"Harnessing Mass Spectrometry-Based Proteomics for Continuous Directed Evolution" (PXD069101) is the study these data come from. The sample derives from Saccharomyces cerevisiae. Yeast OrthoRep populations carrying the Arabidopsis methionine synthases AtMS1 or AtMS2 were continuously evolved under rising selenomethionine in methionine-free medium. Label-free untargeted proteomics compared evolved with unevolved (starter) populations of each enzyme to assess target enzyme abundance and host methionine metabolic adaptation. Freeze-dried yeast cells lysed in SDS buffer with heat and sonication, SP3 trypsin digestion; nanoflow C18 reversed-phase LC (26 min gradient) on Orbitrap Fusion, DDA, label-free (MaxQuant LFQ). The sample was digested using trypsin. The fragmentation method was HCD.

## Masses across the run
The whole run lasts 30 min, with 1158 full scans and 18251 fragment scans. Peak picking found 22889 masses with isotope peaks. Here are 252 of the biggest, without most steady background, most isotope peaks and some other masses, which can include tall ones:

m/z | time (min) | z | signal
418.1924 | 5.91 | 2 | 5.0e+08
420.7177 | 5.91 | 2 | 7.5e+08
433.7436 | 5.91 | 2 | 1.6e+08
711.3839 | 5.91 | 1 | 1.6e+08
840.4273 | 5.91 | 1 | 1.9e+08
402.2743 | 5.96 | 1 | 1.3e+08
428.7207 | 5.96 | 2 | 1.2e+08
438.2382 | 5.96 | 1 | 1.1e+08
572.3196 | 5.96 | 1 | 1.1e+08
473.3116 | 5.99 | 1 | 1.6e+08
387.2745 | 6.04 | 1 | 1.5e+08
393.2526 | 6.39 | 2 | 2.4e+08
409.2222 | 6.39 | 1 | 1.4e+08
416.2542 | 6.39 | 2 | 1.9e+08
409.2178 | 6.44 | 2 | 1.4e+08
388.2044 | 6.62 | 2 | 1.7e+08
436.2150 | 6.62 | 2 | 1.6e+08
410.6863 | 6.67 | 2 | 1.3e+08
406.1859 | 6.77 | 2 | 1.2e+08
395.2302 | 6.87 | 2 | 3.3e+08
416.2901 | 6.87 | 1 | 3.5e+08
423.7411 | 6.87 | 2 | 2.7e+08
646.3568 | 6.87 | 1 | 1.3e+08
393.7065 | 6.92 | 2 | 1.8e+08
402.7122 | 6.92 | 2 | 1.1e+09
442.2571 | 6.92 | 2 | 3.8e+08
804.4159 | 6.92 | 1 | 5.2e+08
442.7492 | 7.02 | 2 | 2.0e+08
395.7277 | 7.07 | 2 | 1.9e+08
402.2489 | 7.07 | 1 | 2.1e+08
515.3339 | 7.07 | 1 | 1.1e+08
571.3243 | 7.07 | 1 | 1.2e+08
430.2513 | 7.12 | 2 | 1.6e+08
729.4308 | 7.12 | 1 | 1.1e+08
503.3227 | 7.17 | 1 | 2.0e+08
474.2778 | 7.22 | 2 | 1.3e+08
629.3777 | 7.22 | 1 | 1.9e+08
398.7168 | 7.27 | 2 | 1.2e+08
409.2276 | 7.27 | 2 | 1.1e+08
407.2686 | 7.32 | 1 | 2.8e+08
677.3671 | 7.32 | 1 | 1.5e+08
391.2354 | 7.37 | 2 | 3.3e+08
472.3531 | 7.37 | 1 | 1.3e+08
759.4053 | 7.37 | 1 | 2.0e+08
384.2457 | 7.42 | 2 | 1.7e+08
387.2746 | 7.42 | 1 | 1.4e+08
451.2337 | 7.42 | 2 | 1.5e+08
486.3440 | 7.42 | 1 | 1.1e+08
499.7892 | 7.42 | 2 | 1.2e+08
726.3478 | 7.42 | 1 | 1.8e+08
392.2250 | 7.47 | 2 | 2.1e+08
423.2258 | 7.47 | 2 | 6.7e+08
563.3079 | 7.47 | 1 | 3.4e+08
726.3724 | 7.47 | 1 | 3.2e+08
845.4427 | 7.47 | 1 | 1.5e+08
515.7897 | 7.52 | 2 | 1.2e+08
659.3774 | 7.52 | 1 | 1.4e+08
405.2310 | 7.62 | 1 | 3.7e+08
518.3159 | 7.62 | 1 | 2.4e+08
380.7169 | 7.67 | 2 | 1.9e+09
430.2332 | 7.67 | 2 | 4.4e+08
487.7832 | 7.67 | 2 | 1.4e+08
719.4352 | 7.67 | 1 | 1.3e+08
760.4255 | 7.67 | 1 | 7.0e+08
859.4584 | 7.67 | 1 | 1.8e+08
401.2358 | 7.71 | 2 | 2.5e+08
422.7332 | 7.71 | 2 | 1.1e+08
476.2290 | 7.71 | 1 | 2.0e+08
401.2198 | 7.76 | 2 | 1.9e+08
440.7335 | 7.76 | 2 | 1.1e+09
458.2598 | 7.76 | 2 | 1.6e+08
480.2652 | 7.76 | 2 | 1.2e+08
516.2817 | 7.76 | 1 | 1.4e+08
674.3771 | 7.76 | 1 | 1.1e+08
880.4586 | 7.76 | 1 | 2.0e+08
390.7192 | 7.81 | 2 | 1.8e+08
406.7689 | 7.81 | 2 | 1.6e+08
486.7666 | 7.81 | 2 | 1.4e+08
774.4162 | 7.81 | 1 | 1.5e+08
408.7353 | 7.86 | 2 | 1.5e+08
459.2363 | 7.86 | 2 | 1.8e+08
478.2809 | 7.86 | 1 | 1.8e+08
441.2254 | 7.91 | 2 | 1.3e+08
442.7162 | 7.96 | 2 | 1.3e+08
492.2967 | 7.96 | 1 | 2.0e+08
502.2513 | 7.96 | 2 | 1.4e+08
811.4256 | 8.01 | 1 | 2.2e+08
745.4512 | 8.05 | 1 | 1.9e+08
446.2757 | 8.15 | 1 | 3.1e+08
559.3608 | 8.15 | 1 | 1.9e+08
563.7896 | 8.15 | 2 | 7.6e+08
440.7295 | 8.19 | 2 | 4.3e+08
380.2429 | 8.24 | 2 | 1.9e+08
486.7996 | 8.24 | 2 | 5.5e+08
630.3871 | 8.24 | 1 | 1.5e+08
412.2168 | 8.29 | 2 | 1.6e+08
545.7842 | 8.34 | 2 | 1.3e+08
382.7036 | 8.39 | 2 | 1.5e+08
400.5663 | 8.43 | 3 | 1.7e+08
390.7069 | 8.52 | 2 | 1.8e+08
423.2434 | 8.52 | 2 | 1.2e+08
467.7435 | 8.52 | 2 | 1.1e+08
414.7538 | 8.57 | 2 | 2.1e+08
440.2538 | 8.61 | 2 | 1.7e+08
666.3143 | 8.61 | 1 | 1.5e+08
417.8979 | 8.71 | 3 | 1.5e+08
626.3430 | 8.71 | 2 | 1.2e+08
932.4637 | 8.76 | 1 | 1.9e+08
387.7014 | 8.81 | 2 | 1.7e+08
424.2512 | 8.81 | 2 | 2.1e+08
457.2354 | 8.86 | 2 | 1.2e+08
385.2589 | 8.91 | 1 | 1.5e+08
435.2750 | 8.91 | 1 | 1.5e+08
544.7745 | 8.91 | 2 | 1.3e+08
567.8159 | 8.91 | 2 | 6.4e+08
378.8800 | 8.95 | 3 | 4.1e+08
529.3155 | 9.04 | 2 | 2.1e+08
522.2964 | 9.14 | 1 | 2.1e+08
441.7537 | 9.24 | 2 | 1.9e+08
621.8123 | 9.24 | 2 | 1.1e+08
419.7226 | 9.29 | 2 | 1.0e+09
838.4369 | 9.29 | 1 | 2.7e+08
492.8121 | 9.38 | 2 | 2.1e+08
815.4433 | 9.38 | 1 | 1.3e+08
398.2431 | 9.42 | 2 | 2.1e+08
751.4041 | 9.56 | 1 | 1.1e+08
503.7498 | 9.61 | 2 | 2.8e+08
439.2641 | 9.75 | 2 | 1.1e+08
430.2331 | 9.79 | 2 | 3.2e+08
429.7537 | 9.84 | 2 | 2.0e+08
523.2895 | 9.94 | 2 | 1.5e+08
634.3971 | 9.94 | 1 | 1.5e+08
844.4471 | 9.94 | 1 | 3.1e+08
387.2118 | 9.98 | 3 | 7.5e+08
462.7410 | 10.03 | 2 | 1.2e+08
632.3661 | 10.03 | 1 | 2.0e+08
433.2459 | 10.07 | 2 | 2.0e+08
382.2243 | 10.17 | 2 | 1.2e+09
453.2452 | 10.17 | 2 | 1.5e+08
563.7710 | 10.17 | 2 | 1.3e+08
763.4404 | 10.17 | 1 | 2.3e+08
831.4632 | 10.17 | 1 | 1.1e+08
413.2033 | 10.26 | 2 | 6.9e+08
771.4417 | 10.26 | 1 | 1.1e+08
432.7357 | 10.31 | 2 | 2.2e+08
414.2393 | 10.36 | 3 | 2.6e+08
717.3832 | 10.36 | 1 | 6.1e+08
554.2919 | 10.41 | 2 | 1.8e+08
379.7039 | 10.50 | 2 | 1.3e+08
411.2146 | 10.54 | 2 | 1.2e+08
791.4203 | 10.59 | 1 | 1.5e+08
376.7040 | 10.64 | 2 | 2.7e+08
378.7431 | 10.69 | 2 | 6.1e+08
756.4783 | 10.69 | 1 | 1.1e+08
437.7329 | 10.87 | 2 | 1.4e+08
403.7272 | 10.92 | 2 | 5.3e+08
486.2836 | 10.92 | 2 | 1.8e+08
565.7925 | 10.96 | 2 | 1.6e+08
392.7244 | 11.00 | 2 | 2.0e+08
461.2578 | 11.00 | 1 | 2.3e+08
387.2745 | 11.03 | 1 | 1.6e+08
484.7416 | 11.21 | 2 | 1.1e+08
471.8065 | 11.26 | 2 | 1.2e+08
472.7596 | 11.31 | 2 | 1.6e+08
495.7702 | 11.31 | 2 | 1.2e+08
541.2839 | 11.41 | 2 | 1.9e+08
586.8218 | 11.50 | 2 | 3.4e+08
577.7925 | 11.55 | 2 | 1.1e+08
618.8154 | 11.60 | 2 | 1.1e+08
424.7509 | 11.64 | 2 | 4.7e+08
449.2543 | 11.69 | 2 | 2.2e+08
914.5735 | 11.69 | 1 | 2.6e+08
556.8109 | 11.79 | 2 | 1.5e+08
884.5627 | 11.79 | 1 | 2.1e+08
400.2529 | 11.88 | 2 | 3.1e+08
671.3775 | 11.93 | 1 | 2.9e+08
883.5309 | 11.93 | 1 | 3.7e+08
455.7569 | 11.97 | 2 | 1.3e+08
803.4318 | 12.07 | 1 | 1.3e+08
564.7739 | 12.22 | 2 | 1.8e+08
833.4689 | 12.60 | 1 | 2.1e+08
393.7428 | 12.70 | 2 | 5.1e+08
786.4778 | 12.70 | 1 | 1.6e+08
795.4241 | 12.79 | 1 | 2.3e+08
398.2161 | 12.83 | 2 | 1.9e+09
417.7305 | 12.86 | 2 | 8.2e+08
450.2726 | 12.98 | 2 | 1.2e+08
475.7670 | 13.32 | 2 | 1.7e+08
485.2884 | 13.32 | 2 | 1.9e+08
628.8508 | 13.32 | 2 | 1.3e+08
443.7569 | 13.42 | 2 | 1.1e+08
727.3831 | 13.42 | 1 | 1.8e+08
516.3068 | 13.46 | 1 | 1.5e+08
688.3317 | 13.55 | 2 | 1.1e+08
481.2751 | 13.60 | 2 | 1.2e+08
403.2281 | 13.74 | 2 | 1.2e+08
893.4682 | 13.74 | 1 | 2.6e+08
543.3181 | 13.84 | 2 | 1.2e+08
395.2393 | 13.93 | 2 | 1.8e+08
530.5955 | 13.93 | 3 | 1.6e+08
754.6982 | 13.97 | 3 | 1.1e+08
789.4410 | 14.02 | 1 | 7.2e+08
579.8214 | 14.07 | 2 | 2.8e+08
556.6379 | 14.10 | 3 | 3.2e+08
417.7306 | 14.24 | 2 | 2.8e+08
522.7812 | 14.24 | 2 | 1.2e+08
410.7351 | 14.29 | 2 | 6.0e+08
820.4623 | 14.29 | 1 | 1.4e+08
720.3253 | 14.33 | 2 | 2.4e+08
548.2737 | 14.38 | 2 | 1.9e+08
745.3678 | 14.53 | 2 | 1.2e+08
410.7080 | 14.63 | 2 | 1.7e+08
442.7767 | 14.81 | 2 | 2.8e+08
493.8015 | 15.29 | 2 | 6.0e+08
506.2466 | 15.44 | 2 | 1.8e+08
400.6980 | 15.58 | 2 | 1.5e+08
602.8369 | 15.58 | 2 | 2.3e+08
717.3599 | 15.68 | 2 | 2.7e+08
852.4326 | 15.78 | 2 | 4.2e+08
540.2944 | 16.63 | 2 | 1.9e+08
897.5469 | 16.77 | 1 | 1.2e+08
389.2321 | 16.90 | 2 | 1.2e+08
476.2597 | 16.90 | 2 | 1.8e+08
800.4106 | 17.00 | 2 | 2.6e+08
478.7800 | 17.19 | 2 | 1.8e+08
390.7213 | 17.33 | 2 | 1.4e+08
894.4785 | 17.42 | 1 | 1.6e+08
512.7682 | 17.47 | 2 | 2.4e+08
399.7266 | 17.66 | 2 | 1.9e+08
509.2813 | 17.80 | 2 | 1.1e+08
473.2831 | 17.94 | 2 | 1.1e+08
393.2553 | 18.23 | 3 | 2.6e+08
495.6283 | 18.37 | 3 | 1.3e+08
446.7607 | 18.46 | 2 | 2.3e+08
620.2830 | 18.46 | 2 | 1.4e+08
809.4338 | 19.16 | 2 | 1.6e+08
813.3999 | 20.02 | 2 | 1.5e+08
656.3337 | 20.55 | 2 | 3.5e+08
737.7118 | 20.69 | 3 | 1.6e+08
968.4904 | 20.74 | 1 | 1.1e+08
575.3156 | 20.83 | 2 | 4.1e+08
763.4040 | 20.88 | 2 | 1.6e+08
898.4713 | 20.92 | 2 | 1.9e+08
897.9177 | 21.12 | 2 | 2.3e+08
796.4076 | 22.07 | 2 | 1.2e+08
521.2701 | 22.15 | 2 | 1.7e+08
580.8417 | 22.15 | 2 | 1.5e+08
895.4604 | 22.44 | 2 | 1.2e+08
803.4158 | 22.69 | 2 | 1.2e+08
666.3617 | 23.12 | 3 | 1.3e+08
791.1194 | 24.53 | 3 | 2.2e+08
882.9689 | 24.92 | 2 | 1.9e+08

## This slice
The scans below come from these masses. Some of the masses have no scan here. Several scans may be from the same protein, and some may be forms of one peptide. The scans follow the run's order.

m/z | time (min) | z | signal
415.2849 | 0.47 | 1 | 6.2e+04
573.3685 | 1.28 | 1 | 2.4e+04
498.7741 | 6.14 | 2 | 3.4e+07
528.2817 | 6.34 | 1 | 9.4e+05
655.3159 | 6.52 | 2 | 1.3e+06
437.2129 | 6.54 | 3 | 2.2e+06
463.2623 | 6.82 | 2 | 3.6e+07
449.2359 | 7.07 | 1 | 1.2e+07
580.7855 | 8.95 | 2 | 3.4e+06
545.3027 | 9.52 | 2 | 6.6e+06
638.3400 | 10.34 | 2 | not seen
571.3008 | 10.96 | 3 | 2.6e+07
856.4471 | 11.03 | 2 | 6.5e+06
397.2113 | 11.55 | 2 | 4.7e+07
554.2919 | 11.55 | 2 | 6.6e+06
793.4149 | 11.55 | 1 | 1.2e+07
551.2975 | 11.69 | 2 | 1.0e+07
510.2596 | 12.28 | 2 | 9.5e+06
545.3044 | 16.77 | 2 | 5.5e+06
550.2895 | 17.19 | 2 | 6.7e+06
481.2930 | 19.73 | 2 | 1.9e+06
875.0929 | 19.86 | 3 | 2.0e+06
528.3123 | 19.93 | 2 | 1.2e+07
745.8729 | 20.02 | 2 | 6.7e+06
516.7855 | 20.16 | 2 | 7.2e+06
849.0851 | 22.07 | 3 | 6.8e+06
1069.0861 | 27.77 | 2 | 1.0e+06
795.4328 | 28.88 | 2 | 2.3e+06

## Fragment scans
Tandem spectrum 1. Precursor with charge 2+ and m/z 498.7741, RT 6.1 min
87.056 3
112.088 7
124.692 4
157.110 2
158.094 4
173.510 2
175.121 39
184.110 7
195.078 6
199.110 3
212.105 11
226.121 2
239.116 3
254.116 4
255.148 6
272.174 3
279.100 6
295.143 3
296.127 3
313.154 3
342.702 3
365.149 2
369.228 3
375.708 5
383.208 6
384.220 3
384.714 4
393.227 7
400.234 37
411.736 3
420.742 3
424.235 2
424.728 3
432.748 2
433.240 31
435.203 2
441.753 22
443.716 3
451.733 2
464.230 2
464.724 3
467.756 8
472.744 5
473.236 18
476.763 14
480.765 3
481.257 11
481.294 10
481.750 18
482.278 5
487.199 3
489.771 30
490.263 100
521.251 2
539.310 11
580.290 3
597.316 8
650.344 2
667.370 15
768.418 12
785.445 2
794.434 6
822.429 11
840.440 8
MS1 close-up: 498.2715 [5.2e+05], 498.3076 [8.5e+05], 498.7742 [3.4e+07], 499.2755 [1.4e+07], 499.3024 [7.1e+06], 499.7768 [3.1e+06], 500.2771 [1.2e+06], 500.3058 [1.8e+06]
Annotation: 87.06 (a1) | 112.09 (imm. R-NH3) | 157.11 (y1-H2O) | 158.09 (y1-NH3) | 175.12 (y1) | 184.11 (a2) | 195.08 (b2-NH3) | 199.11 (int(PT)) | 212.11 (b2) | 226.12 (int(PQ)) | 295.14 (b3-H2O) | 296.13 (b3-NH3) | 313.15 (b3) | 342.70 (y5++) | 383.21 (y3-NH3) | 384.22 (y6-H2O++) | 384.71 (y6-NH3++) | 393.23 (y6++) | 400.23 (y3) | 432.75 (y7-H2O++) | 433.24 (y7-NH3++) | 441.75 (y7++) | 489.77 (parent-H2O++) | 490.26 (parent-NH3++) | 539.31 (y4-NH3) | 580.29 (b5-NH3) | 597.32 (b5) | 667.37 (y5-NH3) | 768.42 (y6-NH3) | 785.45 (y6) | 794.43 (a7) | 822.43 (b7)
Rank 1: NPTQRPQR
Posterior probability: 99%

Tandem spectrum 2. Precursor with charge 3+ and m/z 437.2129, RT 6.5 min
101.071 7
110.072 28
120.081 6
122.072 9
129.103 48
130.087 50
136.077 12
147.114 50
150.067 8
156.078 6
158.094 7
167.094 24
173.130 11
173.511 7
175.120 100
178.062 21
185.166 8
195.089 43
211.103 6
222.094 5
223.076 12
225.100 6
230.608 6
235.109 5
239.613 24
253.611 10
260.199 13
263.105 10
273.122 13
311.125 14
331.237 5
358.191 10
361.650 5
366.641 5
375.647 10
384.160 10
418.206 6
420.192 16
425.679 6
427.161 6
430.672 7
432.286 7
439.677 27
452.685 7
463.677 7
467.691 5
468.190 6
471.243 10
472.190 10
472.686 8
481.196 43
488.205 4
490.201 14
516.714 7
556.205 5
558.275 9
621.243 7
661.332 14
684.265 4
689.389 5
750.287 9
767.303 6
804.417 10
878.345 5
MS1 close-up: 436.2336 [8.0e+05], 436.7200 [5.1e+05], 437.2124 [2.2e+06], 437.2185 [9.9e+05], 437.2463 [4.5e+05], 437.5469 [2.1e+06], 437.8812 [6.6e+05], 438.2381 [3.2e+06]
Annotation: 101.07 (imm. Q) | 110.07 (imm. H) | 129.10 (y1-H2O) | 130.09 (y1-NH3) | 147.11 (y1) | 167.09 (a2) | 195.09 (b2) | 225.10 (int(HS)) | 253.61 (b5++) | 260.20 (y2) | 311.13 (b6++) | 331.24 (y3) | 366.64 (b7-H2O++) | 375.65 (b7++) | 418.21 (y11+++) | 427.16 (int(SSHD)) | 430.67 (b8-H2O++) | 432.29 (y4) | 439.68 (b8++) | 471.24 (y8++) | 481.20 (b9-H2O++) | 488.21 (b5-H2O) | 490.20 (b9++) | 516.71 (b10-H2O++) | 558.28 (y10++) | 621.24 (b6) | 689.39 (y6) | 750.29 (b7) | 804.42 (y7) | 878.35 (b8)
Rank 1: GHSSHDEQTAIK
Posterior probability: 99%

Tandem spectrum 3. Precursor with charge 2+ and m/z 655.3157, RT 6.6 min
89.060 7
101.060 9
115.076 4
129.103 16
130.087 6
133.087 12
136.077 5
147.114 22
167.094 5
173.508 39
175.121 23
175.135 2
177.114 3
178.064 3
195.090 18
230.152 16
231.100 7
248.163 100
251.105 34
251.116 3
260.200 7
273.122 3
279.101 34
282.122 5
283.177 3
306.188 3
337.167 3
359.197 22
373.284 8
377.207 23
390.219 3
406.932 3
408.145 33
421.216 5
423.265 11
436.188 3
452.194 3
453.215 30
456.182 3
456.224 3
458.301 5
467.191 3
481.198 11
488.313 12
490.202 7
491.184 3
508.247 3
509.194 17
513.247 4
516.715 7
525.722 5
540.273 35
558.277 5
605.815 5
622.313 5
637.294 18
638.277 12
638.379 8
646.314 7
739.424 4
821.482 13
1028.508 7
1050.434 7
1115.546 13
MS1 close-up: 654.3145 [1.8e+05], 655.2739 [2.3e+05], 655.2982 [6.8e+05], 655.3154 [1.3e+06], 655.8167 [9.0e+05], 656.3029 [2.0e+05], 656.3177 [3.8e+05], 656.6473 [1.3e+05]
The same neutral mass as scan 2, in a different charge state and at about the same time. Shared peaks include that scan's b2, b9++, y1, y2 and y10++.
Annotation: 129.10 (y1-H2O) | 130.09 (y1-NH3) | 147.11 (y1) | 167.09 (a2) | 195.09 (b2) | 260.20 (y2) | 282.12 (b3) | 481.20 (b9-H2O++) | 490.20 (b9++) | 516.72 (b10-H2O++) | 525.72 (b10++) | 558.28 (y10++) | 646.31 (parent-H2O++) | 1028.51 (y9) | 1050.43 (b10) | 1115.55 (y10)
Rank 1: GHSSHDEQTAIK
Posterior probability: 90%

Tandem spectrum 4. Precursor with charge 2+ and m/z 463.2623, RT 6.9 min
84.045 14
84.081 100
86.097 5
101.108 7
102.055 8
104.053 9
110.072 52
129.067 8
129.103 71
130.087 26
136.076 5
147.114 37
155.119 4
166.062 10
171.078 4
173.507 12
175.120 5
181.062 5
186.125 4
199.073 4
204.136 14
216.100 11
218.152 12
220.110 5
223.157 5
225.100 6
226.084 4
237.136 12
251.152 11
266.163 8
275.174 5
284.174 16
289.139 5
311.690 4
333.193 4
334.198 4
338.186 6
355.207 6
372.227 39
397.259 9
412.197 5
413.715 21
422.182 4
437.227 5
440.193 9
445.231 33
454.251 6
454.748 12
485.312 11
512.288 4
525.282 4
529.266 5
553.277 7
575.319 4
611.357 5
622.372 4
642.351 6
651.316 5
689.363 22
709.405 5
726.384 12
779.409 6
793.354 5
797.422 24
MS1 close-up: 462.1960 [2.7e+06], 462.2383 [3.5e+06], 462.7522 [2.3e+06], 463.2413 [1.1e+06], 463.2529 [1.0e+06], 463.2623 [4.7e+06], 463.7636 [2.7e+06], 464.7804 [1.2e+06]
Annotation: 84.08 (imm. K-NH3) | 86.10 (imm. L/I) | 101.11 (a1) | 110.07 (imm. H) | 129.10 (y1-H2O) | 130.09 (y1-NH3) | 147.11 (y1) | 266.16 (y2-H2O) | 284.17 (y2) | 397.26 (y3) | 454.75 (parent-NH3++) | 512.29 (y4) | 529.27 (b5) | 611.36 (y5) | 642.35 (b6) | 726.38 (y6) | 779.41 (b7) | 797.42 (y7)
Rank 1: KADVDLHK
Posterior probability: 99%

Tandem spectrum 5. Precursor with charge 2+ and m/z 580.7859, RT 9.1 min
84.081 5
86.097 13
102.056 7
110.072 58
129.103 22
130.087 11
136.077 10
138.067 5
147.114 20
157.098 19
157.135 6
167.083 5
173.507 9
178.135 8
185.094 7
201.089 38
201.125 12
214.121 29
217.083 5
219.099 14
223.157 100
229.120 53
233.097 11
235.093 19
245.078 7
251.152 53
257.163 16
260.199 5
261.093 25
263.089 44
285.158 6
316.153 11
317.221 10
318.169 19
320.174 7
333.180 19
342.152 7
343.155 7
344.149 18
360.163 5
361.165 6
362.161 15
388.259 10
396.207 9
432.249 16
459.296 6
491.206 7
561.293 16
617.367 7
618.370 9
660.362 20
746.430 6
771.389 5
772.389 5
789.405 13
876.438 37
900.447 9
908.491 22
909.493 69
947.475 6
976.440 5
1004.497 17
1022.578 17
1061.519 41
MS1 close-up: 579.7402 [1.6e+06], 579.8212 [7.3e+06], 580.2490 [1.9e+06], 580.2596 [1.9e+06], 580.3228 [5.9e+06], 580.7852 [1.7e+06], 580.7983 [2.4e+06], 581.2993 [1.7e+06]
Annotation: 86.10 (imm. L/I) | 102.06 (imm. E) | 157.14 (a2) | 976.44 (y8)
Rank 1: ALNENEDISR
Posterior probability: 60%

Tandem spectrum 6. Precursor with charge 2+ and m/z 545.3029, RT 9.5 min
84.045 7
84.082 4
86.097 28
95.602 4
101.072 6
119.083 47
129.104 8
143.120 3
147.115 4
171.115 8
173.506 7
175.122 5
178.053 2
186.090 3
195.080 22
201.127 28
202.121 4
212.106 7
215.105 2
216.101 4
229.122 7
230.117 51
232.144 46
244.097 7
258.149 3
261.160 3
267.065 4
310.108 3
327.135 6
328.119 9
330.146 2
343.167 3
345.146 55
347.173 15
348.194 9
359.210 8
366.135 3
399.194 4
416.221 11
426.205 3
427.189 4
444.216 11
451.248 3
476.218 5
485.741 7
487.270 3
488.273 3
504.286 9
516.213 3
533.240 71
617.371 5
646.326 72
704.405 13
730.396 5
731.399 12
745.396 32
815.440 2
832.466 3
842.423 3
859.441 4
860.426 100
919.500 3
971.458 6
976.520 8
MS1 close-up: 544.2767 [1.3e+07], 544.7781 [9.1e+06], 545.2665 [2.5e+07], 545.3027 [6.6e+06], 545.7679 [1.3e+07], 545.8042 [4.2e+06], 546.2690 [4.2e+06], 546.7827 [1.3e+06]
Annotation: 84.05 (imm. Q-NH3) | 84.08 (imm. K-NH3) | 86.10 (imm. L/I) | 101.07 (imm. Q) | 129.10 (y1-H2O) | 143.12 (a2) | 147.12 (y1) | 171.12 (b2) | 258.15 (b3) | 261.16 (y2) | 348.19 (y3) | 451.25 (y9-H2O++) | 504.29 (y5) | 617.37 (y6) | 704.41 (y7) | 815.44 (y8-NH3) | 832.47 (y8) | 919.50 (y9) | 976.52 (y10)
Rank 1: LGSQSLGVSNK
Posterior probability: 90%

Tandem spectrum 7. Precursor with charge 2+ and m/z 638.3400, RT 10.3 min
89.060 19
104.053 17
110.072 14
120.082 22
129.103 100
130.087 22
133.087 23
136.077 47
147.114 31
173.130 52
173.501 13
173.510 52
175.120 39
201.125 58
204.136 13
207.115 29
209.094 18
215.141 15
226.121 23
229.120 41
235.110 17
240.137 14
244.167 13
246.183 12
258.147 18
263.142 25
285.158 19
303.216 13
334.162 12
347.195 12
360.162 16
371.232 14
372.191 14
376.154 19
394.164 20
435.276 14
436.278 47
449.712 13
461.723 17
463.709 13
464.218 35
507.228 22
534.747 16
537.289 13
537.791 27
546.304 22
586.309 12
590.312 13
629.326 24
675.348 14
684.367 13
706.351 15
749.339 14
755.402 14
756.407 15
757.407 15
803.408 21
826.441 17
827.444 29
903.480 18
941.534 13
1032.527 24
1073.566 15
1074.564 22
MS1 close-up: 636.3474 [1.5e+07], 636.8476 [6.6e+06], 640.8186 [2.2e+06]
Annotation: -
Rank 1: unidentified

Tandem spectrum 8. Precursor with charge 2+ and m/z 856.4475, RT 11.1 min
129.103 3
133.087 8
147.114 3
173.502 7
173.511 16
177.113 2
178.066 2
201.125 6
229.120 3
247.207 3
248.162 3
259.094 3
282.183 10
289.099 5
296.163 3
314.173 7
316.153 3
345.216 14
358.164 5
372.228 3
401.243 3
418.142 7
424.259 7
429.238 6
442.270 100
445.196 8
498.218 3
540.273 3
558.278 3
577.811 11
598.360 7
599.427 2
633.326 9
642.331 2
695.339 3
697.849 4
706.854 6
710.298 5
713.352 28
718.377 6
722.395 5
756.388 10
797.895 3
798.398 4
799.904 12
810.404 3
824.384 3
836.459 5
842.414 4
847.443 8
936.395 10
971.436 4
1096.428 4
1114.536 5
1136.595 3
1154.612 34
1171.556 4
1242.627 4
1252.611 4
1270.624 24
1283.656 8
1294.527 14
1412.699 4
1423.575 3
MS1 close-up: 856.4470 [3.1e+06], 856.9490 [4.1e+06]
Annotation: 129.10 (y1-H2O) | 147.11 (y1) | 201.13 (b2) | 229.12 (int(VE)) | 248.16 (y2) | 259.09 (int(EE)) | 282.18 (b3-H2O) | 296.16 (int(PPT)) | 316.15 (int(SVE)) | 345.22 (y3) | 358.16 (int(VEE)) | 401.24 (a4) | 424.26 (y4-H2O) | 429.24 (b4) | 442.27 (y4) | 445.20 (int(SVEE)) | 540.27 (b5-H2O) | 558.28 (b5) | 577.81 (y11++) | 598.36 (y6) | 633.33 (y12-H2O++) | 642.33 (y12++) | 697.85 (y13-H2O++) | 706.85 (y13++) | 756.39 (y14++) | 799.90 (y15++) | 847.44 (parent-H2O++) | 1114.54 (b10) | 1136.60 (y11-H2O) | 1154.61 (y11) | 1171.56 (b11) | 1242.63 (a12) | 1252.61 (b12-H2O) | 1270.62 (b12) | 1283.66 (y12) | 1412.70 (y13)
Rank 1: ISVEEPSKEDGVPPTK
Posterior probability: 99%

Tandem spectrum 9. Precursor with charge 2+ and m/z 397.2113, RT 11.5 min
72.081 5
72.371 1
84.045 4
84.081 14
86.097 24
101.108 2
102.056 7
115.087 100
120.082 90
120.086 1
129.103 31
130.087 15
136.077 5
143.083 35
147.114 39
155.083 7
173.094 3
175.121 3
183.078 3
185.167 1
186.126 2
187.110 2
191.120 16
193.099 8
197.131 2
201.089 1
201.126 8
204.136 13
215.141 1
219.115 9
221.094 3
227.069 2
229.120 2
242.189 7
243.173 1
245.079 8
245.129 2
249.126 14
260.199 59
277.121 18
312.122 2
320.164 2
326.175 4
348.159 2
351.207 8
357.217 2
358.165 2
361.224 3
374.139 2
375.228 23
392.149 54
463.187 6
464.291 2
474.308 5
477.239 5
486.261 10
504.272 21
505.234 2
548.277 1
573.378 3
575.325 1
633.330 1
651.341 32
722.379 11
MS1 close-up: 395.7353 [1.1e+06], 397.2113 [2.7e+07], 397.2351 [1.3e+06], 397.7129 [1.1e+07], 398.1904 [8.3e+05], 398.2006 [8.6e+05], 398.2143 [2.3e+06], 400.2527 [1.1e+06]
Annotation: 84.05 (imm. E-H2O) | 84.08 (imm. K-NH3) | 86.10 (imm. L/I) | 101.11 (imm. K) | 102.06 (imm. E) | 115.09 (a2) | 120.08 (imm. F) | 129.10 (y1-H2O) | 130.09 (y1-NH3) | 143.08 (b2) | 147.11 (y1) | 191.12 (int(AF-CO)) | 201.13 (int(DL-CO)) | 219.12 (int(AF)) | 227.07 (int(ED-H2O)) | 229.12 (int(DL)) | 242.19 (y2-H2O) | 243.17 (y2-NH3) | 245.08 (int(ED)) | 249.13 (int(FE-CO)) | 260.20 (y2) | 277.12 (int(FE)) | 326.18 (y5++) | 348.16 (int(AFE)) | 357.22 (y3-H2O) | 358.17 (int(EDL)) | 374.14 (int(FED-H2O)) | 375.23 (y3) | 392.15 (int(FED)) | 463.19 (int(AFED)) | 486.26 (y4-H2O) | 504.27 (y4) | 505.23 (int(FEDL)) | 633.33 (y5-H2O) | 651.34 (y5) | 722.38 (y6)
Rank 1: AAFEDLK
Posterior probability: 99%

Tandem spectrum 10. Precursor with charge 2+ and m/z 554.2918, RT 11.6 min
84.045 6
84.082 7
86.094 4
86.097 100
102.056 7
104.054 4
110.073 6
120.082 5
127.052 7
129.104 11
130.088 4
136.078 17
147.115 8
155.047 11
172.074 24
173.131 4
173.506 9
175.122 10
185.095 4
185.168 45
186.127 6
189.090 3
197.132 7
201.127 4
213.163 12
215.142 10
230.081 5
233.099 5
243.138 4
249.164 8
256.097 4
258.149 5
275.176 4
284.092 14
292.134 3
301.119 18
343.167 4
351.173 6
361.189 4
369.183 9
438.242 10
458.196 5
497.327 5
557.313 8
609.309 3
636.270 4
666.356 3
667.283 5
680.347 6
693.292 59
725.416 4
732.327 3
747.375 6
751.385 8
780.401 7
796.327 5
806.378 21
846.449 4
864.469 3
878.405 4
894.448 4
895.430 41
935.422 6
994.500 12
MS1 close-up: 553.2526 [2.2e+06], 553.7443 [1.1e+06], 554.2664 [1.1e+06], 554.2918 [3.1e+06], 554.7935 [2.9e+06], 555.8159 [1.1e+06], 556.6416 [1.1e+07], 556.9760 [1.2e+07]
Annotation: 84.05 (imm. Q-NH3) | 84.08 (imm. K-NH3) | 86.10 (imm. L/I) | 129.10 (y1-H2O) | 130.09 (y1-NH3) | 136.08 (imm. Y) | 147.12 (y1) | 185.17 (a2) | 213.16 (b2) | 230.08 (int(DN)) | 258.15 (y2-NH3) | 275.18 (y2) | 292.13 (int(YQ)) | 343.17 (int(DNL)) | 438.24 (y3) | 458.20 (int(DNLD)) | 666.36 (y5) | 780.40 (y6) | 878.41 (y7-NH3) | 895.43 (y7) | 994.50 (y8)
Rank 1: IVDNLDYQK
Posterior probability: 99%

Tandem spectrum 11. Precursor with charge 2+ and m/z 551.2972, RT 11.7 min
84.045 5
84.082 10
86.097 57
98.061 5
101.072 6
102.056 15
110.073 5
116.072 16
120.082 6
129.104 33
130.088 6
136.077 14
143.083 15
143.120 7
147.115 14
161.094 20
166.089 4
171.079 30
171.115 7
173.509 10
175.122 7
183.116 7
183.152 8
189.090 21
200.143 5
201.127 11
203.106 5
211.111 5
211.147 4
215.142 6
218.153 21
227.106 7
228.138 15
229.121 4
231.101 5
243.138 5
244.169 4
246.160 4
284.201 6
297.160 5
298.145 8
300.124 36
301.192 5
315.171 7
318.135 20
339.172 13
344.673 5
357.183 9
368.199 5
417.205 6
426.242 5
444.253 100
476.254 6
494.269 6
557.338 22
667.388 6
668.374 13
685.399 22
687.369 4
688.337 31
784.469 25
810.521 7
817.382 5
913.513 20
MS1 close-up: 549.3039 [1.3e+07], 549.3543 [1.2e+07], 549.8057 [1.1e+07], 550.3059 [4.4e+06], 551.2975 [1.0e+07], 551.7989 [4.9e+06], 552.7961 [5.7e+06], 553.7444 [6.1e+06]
Annotation: 84.05 (imm. E-H2O) | 84.08 (imm. K-NH3) | 86.10 (imm. L/I) | 101.07 (imm. Q) | 102.06 (imm. E) | 129.10 (y1-H2O) | 130.09 (y1-NH3) | 147.12 (y1) | 161.09 (a2) | 171.08 (b2-H2O) | 183.15 (int(IP-CO)) | 189.09 (b2) | 200.14 (y2-H2O) | 201.13 (y2-NH3) | 203.11 (int(TE-CO)) | 211.11 (int(EV-H2O)) | 211.15 (int(IP)) | 218.15 (y2) | 227.11 (int(PE)) | 228.14 (int(VQ)) | 229.12 (int(EV)) | 231.10 (int(TE)) | 298.15 (int(PEA)) | 300.12 (b3-H2O) | 318.14 (b3) | 339.17 (int(EVQ-H2O)) | 357.18 (int(EVQ)) | 417.21 (b4) | 426.24 (y4-H2O) | 444.25 (y4) | 557.34 (y5) | 667.39 (y6-H2O) | 668.37 (y6-NH3) | 685.40 (y6) | 784.47 (y7) | 913.51 (y8)
Rank 1: STEVQIPEAK
Posterior probability: 99%

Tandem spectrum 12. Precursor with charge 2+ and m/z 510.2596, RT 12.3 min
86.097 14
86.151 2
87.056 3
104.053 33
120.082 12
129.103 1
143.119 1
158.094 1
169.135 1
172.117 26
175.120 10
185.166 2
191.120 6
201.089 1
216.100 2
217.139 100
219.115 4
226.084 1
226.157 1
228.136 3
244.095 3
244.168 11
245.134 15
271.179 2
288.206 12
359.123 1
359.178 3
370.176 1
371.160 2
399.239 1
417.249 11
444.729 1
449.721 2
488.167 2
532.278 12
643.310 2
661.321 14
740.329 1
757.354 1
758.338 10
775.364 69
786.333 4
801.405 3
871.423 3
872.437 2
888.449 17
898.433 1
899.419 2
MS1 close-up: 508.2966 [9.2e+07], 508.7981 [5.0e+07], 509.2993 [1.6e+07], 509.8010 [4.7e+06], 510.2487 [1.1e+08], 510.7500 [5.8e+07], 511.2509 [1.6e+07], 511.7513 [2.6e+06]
Annotation: -
Rank 1: unidentified

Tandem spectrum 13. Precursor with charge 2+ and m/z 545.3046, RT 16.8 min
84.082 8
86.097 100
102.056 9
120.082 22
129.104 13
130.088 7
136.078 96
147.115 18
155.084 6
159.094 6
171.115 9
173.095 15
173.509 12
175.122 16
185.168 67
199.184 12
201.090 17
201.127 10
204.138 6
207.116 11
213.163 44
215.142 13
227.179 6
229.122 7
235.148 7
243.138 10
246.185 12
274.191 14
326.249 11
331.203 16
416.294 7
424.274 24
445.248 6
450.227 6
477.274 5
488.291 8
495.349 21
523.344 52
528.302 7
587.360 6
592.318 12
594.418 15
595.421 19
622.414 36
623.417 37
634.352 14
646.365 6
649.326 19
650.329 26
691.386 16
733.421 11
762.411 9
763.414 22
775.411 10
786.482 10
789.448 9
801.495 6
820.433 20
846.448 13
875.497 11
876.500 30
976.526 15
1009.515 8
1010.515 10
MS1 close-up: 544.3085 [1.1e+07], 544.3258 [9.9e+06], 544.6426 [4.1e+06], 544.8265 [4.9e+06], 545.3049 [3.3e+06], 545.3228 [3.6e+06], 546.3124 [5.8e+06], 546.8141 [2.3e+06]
Annotation: 84.08 (imm. K-NH3) | 86.10 (imm. L/I) | 102.06 (imm. E) | 120.08 (imm. F) | 129.10 (y1-H2O) | 130.09 (y1-NH3) | 147.12 (y1) | 171.12 (b2) | 331.20 (y3) | 445.25 (y4) | 592.32 (y5) | 691.39 (y6) | 820.43 (y7) | 976.53 (y9)
Rank 1: LGVEVFNPSK
Posterior probability: 99%
Probably co-isolated: LVLLGDSSVGK [z=2] - 204.14 (y2) | 213.16 (b2) | 326.25 (b3) | 477.27 (y5) | 649.33 (y7) | 762.41 (y8) | 875.50 (y9)

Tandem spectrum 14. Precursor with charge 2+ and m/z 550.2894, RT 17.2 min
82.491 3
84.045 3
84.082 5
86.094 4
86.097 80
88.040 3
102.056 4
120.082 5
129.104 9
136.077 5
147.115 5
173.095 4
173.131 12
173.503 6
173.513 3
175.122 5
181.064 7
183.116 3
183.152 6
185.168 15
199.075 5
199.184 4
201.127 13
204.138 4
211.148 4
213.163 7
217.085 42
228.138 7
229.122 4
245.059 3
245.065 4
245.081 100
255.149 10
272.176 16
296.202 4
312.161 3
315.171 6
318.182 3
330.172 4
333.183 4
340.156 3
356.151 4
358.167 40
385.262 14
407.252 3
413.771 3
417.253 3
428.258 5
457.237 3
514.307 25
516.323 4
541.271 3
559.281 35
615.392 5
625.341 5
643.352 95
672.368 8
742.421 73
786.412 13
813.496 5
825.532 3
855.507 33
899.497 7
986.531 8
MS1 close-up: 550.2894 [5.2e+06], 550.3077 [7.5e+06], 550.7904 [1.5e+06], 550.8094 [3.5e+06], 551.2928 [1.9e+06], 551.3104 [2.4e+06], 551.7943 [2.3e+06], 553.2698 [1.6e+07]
Annotation: 84.05 (imm. E-H2O) | 86.10 (imm. L/I) | 88.04 (a1) | 102.06 (imm. E) | 175.12 (y1) | 183.15 (int(LP-CO)) | 185.17 (int(LV-CO)) | 211.15 (int(LP)) | 213.16 (int(LV)) | 217.09 (a2) | 229.12 (int(VE)) | 245.08 (b2) | 255.15 (y2-NH3) | 272.18 (y2) | 330.17 (a3) | 340.16 (b3-H2O) | 358.17 (b3) | 385.26 (y3) | 428.26 (y7++) | 457.24 (b4) | 514.31 (y4) | 625.34 (y5-H2O) | 643.35 (y5) | 742.42 (y6) | 855.51 (y7)
Rank 1: DELVEELPR
Posterior probability: 99%
Probably co-isolated: LSLNLPEEGK [z=2] - 147.12 (y1) | 201.13 (b2) | 204.14 (y2) | 333.18 (y3) | 559.28 (y5) | 672.37 (y6) | 786.41 (y7) | 899.50 (y8) | 986.53 (y9)

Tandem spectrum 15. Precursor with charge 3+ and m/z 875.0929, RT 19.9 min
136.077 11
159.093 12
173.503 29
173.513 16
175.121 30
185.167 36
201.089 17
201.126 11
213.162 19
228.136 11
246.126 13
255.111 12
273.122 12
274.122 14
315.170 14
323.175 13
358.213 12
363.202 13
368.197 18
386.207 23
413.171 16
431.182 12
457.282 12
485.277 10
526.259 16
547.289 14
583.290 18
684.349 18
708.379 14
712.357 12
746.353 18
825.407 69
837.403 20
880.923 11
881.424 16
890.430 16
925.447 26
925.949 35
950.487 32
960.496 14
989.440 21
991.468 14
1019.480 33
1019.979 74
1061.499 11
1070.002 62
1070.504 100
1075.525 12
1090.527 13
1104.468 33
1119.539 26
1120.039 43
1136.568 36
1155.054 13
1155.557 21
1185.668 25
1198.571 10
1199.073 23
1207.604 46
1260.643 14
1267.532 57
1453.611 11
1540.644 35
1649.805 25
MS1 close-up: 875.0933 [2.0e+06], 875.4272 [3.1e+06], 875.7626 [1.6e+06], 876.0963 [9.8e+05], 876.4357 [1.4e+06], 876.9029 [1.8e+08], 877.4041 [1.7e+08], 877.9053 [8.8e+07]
Annotation: 136.08 (imm. Y) | 175.12 (y1) | 228.14 (b3) | 273.12 (y2-NH3) | 315.17 (b4) | 358.21 (a5) | 368.20 (b5-H2O) | 386.21 (b5) | 457.28 (a6) | 485.28 (b6) | 547.29 (y5) | 684.35 (y6) | 712.36 (y12++) | 825.41 (y14++) | 880.92 (y15-H2O++) | 881.42 (y15-H2O++ 13C) | 925.45 (y16++) | 925.95 (y16++ 13C) | 960.50 (y8) | 1019.48 (y18++) | 1019.98 (y18++ 13C) | 1061.50 (y19-NH3++) | 1070.00 (y19++) | 1070.50 (y19++ 13C) | 1075.53 (y9) | 1119.54 (y20++) | 1120.04 (y20++ 13C) | 1155.05 (y21++) | 1155.56 (y21++ 13C) | 1198.57 (y22++) | 1199.07 (y22++ 13C) | 1260.64 (y11) | 1649.81 (y14)
Rank 1: GGISAVTGMAEPEYGKDYIHSVADR
Posterior probability: 99%

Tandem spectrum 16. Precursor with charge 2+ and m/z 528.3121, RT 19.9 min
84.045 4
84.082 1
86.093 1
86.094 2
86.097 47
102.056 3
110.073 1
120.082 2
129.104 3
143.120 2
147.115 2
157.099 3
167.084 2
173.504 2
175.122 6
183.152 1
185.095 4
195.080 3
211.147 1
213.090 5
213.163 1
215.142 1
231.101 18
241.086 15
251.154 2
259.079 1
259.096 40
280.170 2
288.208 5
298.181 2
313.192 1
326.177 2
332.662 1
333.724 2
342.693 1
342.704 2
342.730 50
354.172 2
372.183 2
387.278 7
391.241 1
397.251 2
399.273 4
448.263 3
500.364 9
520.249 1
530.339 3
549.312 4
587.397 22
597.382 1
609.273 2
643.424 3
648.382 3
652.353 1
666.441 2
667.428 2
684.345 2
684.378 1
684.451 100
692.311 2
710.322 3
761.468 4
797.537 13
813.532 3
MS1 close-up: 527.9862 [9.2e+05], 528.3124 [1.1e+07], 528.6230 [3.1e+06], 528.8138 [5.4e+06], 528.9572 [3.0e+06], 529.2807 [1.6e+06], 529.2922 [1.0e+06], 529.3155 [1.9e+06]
Annotation: 84.05 (imm. E-H2O) | 86.10 (imm. L/I) | 102.06 (a1) | 157.10 (int(PS-CO)) | 167.08 (int(PS-H2O)) | 175.12 (y1) | 183.15 (int(LP-CO)) | 185.10 (int(PS)) | 211.15 (int(LP)) | 213.16 (int(LV)) | 231.10 (a2) | 241.09 (b2-H2O) | 259.10 (b2) | 280.17 (int(LPS-H2O)) | 288.21 (y2) | 298.18 (int(LPS)) | 333.72 (y6-H2O++) | 342.73 (y6++) | 354.17 (b3-H2O) | 372.18 (b3) | 387.28 (y3) | 397.25 (int(PSLV)) | 399.27 (y7++) | 500.36 (y4) | 587.40 (y5) | 666.44 (y6-H2O) | 667.43 (y6-NH3) | 684.45 (y6) | 797.54 (y7)
Rank 1: EELPSLVLR
Posterior probability: 99%

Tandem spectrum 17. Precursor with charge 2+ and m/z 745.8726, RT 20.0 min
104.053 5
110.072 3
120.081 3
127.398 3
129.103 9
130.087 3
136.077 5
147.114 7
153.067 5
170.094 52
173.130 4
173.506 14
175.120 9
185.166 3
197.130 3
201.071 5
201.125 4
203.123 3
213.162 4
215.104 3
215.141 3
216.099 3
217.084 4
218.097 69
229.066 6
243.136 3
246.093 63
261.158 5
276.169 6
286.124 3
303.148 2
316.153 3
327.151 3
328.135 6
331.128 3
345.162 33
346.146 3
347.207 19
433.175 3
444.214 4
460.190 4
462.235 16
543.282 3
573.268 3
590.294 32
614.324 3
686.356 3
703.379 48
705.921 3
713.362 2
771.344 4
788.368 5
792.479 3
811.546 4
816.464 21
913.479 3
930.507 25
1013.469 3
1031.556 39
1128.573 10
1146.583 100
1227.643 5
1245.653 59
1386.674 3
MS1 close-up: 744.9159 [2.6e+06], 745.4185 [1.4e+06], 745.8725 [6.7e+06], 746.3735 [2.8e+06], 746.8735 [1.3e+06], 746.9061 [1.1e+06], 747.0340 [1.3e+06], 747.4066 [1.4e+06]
Annotation: 104.05 (imm. M) | 175.12 (y1) | 215.10 (int(VD)) | 216.10 (int(TN)) | 217.08 (int(DT)) | 218.10 (a2) | 229.07 (b2-NH3) | 246.09 (b2) | 276.17 (y2) | 316.15 (int(VDT)) | 327.15 (b3-H2O) | 328.14 (b3-NH3) | 331.13 (int(DTN)) | 345.16 (b3) | 346.15 (int(MVD)) | 347.21 (y3) | 444.21 (int(DTNL)) | 460.19 (b4) | 462.24 (y4) | 573.27 (y5-NH3) | 590.29 (y5) | 614.32 (y11-H2O++) | 686.36 (y6-NH3) | 703.38 (y6) | 771.34 (b7-NH3) | 788.37 (b7) | 816.46 (y7) | 913.48 (y8-NH3) | 930.51 (y8) | 1031.56 (y9) | 1128.57 (y10-H2O) | 1146.58 (y10) | 1227.64 (y11-H2O) | 1245.65 (y11)
Rank 1: NMVDTNLLQDATR
Posterior probability: 99%

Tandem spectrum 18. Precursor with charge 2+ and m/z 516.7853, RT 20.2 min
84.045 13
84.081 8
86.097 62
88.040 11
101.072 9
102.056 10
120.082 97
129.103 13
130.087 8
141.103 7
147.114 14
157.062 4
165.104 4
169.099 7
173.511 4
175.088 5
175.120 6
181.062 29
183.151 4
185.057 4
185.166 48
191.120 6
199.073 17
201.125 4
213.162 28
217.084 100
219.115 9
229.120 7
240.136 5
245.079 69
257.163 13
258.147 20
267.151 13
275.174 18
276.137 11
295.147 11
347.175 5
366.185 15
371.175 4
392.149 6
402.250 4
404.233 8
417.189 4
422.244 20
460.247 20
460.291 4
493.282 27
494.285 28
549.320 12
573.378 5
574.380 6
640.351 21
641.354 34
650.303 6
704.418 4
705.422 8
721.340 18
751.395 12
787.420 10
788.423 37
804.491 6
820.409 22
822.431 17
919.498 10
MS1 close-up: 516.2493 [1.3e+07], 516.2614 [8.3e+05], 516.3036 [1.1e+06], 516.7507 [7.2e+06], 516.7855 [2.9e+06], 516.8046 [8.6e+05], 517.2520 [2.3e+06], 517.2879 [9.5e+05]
Annotation: 84.08 (imm. K-NH3) | 86.10 (imm. L/I) | 88.04 (imm. D) | 129.10 (y1-H2O) | 130.09 (y1-NH3) | 147.11 (y1) | 185.17 (a2) | 201.13 (y2-NH3) | 213.16 (b2) | 404.23 (y3) | 650.30 (y5) | 721.34 (y6) | 820.41 (y7)
Rank 1: VLVAMDWAK
Posterior probability: 99%
Probably co-isolated: DEFFAFQK [z=2] - 245.08 (b2) | 275.17 (y2) | 392.15 (b3) | 422.24 (y3) | 493.28 (y4) | 640.35 (y5) | 787.42 (y6)

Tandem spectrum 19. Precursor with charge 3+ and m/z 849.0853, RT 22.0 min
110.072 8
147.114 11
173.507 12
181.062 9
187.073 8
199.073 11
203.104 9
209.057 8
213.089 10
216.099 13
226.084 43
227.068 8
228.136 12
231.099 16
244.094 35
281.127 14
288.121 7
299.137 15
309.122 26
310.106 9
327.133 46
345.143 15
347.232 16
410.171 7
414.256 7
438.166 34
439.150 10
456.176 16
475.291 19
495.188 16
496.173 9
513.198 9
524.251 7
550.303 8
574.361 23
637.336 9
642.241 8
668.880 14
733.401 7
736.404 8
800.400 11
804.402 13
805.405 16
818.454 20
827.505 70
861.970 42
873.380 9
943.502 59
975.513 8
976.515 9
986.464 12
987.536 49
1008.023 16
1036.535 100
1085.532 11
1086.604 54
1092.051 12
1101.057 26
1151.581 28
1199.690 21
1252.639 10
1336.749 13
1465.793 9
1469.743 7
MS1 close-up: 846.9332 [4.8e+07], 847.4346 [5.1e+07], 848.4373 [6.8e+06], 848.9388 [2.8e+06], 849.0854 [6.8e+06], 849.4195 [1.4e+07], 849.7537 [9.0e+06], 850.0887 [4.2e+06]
Annotation: 110.07 (imm. H) | 147.11 (y1) | 187.07 (int(EG)) | 203.10 (int(TE-CO)) | 213.09 (int(TE-H2O)) | 216.10 (a2) | 226.08 (b2-H2O) | 227.07 (b2-NH3) | 228.14 (int(VQ)) | 231.10 (int(TE)) | 244.09 (b2) | 288.12 (int(TEG)) | 327.13 (b3-H2O) | 345.14 (b3) | 347.23 (y3) | 414.26 (y8++) | 456.18 (b4-H2O) | 475.29 (y4) | 513.20 (b5-H2O) | 574.36 (y5) | 642.24 (b6-H2O) | 668.88 (y12++) | 733.40 (y13++) | 818.45 (y15++) | 827.51 (y8) | 861.97 (y16++) | 943.50 (y17++) | 987.54 (y9) | 1008.02 (y18++) | 1036.54 (y19++) | 1086.60 (y10) | 1092.05 (y20-H2O++) | 1101.06 (y20++) | 1151.58 (y21++) | 1199.69 (y11) | 1336.75 (y12) | 1465.79 (y13)
Rank 1: ENTEGEYSGIEHIVC[Carbamidomethyl]PGVVQSIK
Posterior probability: 99%

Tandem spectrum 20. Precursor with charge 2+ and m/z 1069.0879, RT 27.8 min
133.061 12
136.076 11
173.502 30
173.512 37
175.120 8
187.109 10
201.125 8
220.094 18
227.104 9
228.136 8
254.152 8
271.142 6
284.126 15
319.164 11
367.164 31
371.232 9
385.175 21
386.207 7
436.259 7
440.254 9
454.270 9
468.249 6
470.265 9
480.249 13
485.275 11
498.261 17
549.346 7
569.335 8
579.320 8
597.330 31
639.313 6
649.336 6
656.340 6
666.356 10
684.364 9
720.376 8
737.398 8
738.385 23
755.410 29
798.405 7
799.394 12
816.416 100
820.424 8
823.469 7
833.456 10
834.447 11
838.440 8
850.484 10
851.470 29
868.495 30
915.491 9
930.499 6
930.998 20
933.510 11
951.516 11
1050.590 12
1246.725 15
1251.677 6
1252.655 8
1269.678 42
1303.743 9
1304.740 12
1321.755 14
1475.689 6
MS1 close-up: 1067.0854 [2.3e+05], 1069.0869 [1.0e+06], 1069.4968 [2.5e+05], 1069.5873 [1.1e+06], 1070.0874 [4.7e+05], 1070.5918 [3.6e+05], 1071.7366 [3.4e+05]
Annotation: 133.06 (y1) | 187.11 (int(SV)) | 201.13 (int(SL)) | 220.09 (y2) | 227.10 (int(PE)) | 228.14 (int(LN)) | 254.15 (b3-H2O) | 271.14 (int(NVG)) | 284.13 (int(PEG)) | 319.16 (y3) | 371.23 (int(GTIV)) | 385.18 (int(PEGT)) | 386.21 (b4) | 454.27 (int(PLGSV)) | 468.25 (b5-NH3) | 485.28 (b5) | 498.26 (int(PEGTI)) | 597.33 (int(PEGTIV)) | 639.31 (b7-NH3) | 656.34 (b7) | 737.40 (b8-H2O) | 738.39 (b8-NH3) | 755.41 (b8) | 798.41 (y8-H2O) | 799.39 (y8-NH3) | 816.42 (y8) | 850.48 (b9-H2O) | 851.47 (b9-NH3) | 868.50 (b9) | 915.49 (y9) | 1251.68 (y13-H2O) | 1252.66 (y13-NH3) | 1269.68 (y13) | 1303.74 (b14-H2O) | 1304.74 (b14-NH3) | 1321.76 (b14)
Rank 1: ASLNVGNVLPLGSVPEGTIVSN
Posterior probability: 90%

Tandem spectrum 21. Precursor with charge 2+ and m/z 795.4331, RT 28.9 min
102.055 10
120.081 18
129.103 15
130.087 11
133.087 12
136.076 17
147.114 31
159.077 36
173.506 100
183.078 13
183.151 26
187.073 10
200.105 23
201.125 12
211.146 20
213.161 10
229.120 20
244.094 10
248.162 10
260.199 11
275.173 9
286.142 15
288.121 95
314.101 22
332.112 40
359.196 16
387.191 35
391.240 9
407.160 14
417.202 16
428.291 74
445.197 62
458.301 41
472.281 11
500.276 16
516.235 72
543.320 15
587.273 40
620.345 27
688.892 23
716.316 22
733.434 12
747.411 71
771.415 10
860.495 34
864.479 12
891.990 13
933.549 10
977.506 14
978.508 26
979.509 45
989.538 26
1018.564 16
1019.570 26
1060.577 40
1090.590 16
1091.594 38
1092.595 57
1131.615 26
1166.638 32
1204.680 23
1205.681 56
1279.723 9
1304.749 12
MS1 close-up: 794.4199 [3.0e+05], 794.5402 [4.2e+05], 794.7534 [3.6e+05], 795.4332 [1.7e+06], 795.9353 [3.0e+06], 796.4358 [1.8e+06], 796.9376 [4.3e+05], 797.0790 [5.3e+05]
Annotation: 102.06 (imm. E) | 129.10 (y1-H2O) | 130.09 (y1-NH3) | 147.11 (y1) | 159.08 (b2) | 288.12 (b3) | 359.20 (a4) | 387.19 (b4) | 391.24 (y3) | 472.28 (a5) | 500.28 (b5) | 733.43 (y6) | 977.51 (y8) | 1090.59 (y9)
Rank 1: TGEVLLDETLQLMK
Posterior probability: 98%

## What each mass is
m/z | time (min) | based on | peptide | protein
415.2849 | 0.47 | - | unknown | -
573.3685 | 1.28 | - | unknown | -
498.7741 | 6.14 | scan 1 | NPTQRPQR | RPS10A
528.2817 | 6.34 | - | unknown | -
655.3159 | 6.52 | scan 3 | GHSSHDEQTAIK | MET22
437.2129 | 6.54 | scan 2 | GHSSHDEQTAIK | MET22
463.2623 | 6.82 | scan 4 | KADVDLHK | RPS18A
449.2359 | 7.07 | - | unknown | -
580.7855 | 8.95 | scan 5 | ALNENEDISR (uncertain) | DID2, if the peptide is right
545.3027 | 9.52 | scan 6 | LGSQSLGVSNK | PUP3
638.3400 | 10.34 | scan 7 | unknown | -
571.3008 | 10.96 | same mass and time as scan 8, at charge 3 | ISVEEPSKEDGVPPTK | NOP1
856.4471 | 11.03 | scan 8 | ISVEEPSKEDGVPPTK | NOP1
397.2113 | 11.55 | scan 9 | AAFEDLK | FAS1
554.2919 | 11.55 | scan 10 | IVDNLDYQK | CAF16
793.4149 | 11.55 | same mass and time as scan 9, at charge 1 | AAFEDLK | FAS1
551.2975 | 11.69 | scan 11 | STEVQIPEAK | RNR2
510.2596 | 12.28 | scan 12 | unknown | -
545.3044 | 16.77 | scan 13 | LGVEVFNPSK | BDH1
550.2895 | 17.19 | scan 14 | DELVEELPR | URA2
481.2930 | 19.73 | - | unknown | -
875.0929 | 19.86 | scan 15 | GGISAVTGMAEPEYGKDYIHSVADR | SVF1
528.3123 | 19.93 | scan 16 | EELPSLVLR | URA2
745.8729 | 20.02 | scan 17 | NMVDTNLLQDATR | LSM2
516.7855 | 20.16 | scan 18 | VLVAMDWAK | NDE1
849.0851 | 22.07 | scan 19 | ENTEGEYSGIEHIVC[Carbamidomethyl]PGVVQSIK | IDH2
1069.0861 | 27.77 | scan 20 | ASLNVGNVLPLGSVPEGTIVSN | RPL2B
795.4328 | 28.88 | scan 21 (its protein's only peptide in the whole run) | TGEVLLDETLQLMK | VPS74 (rests on one peptide)

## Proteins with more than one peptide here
- Scans 14 and 16: 2 peptides of Multifunctional protein URA2 (URA2, P07259). These scans cover residues 89-97 and 903-911 of its 2214 residues.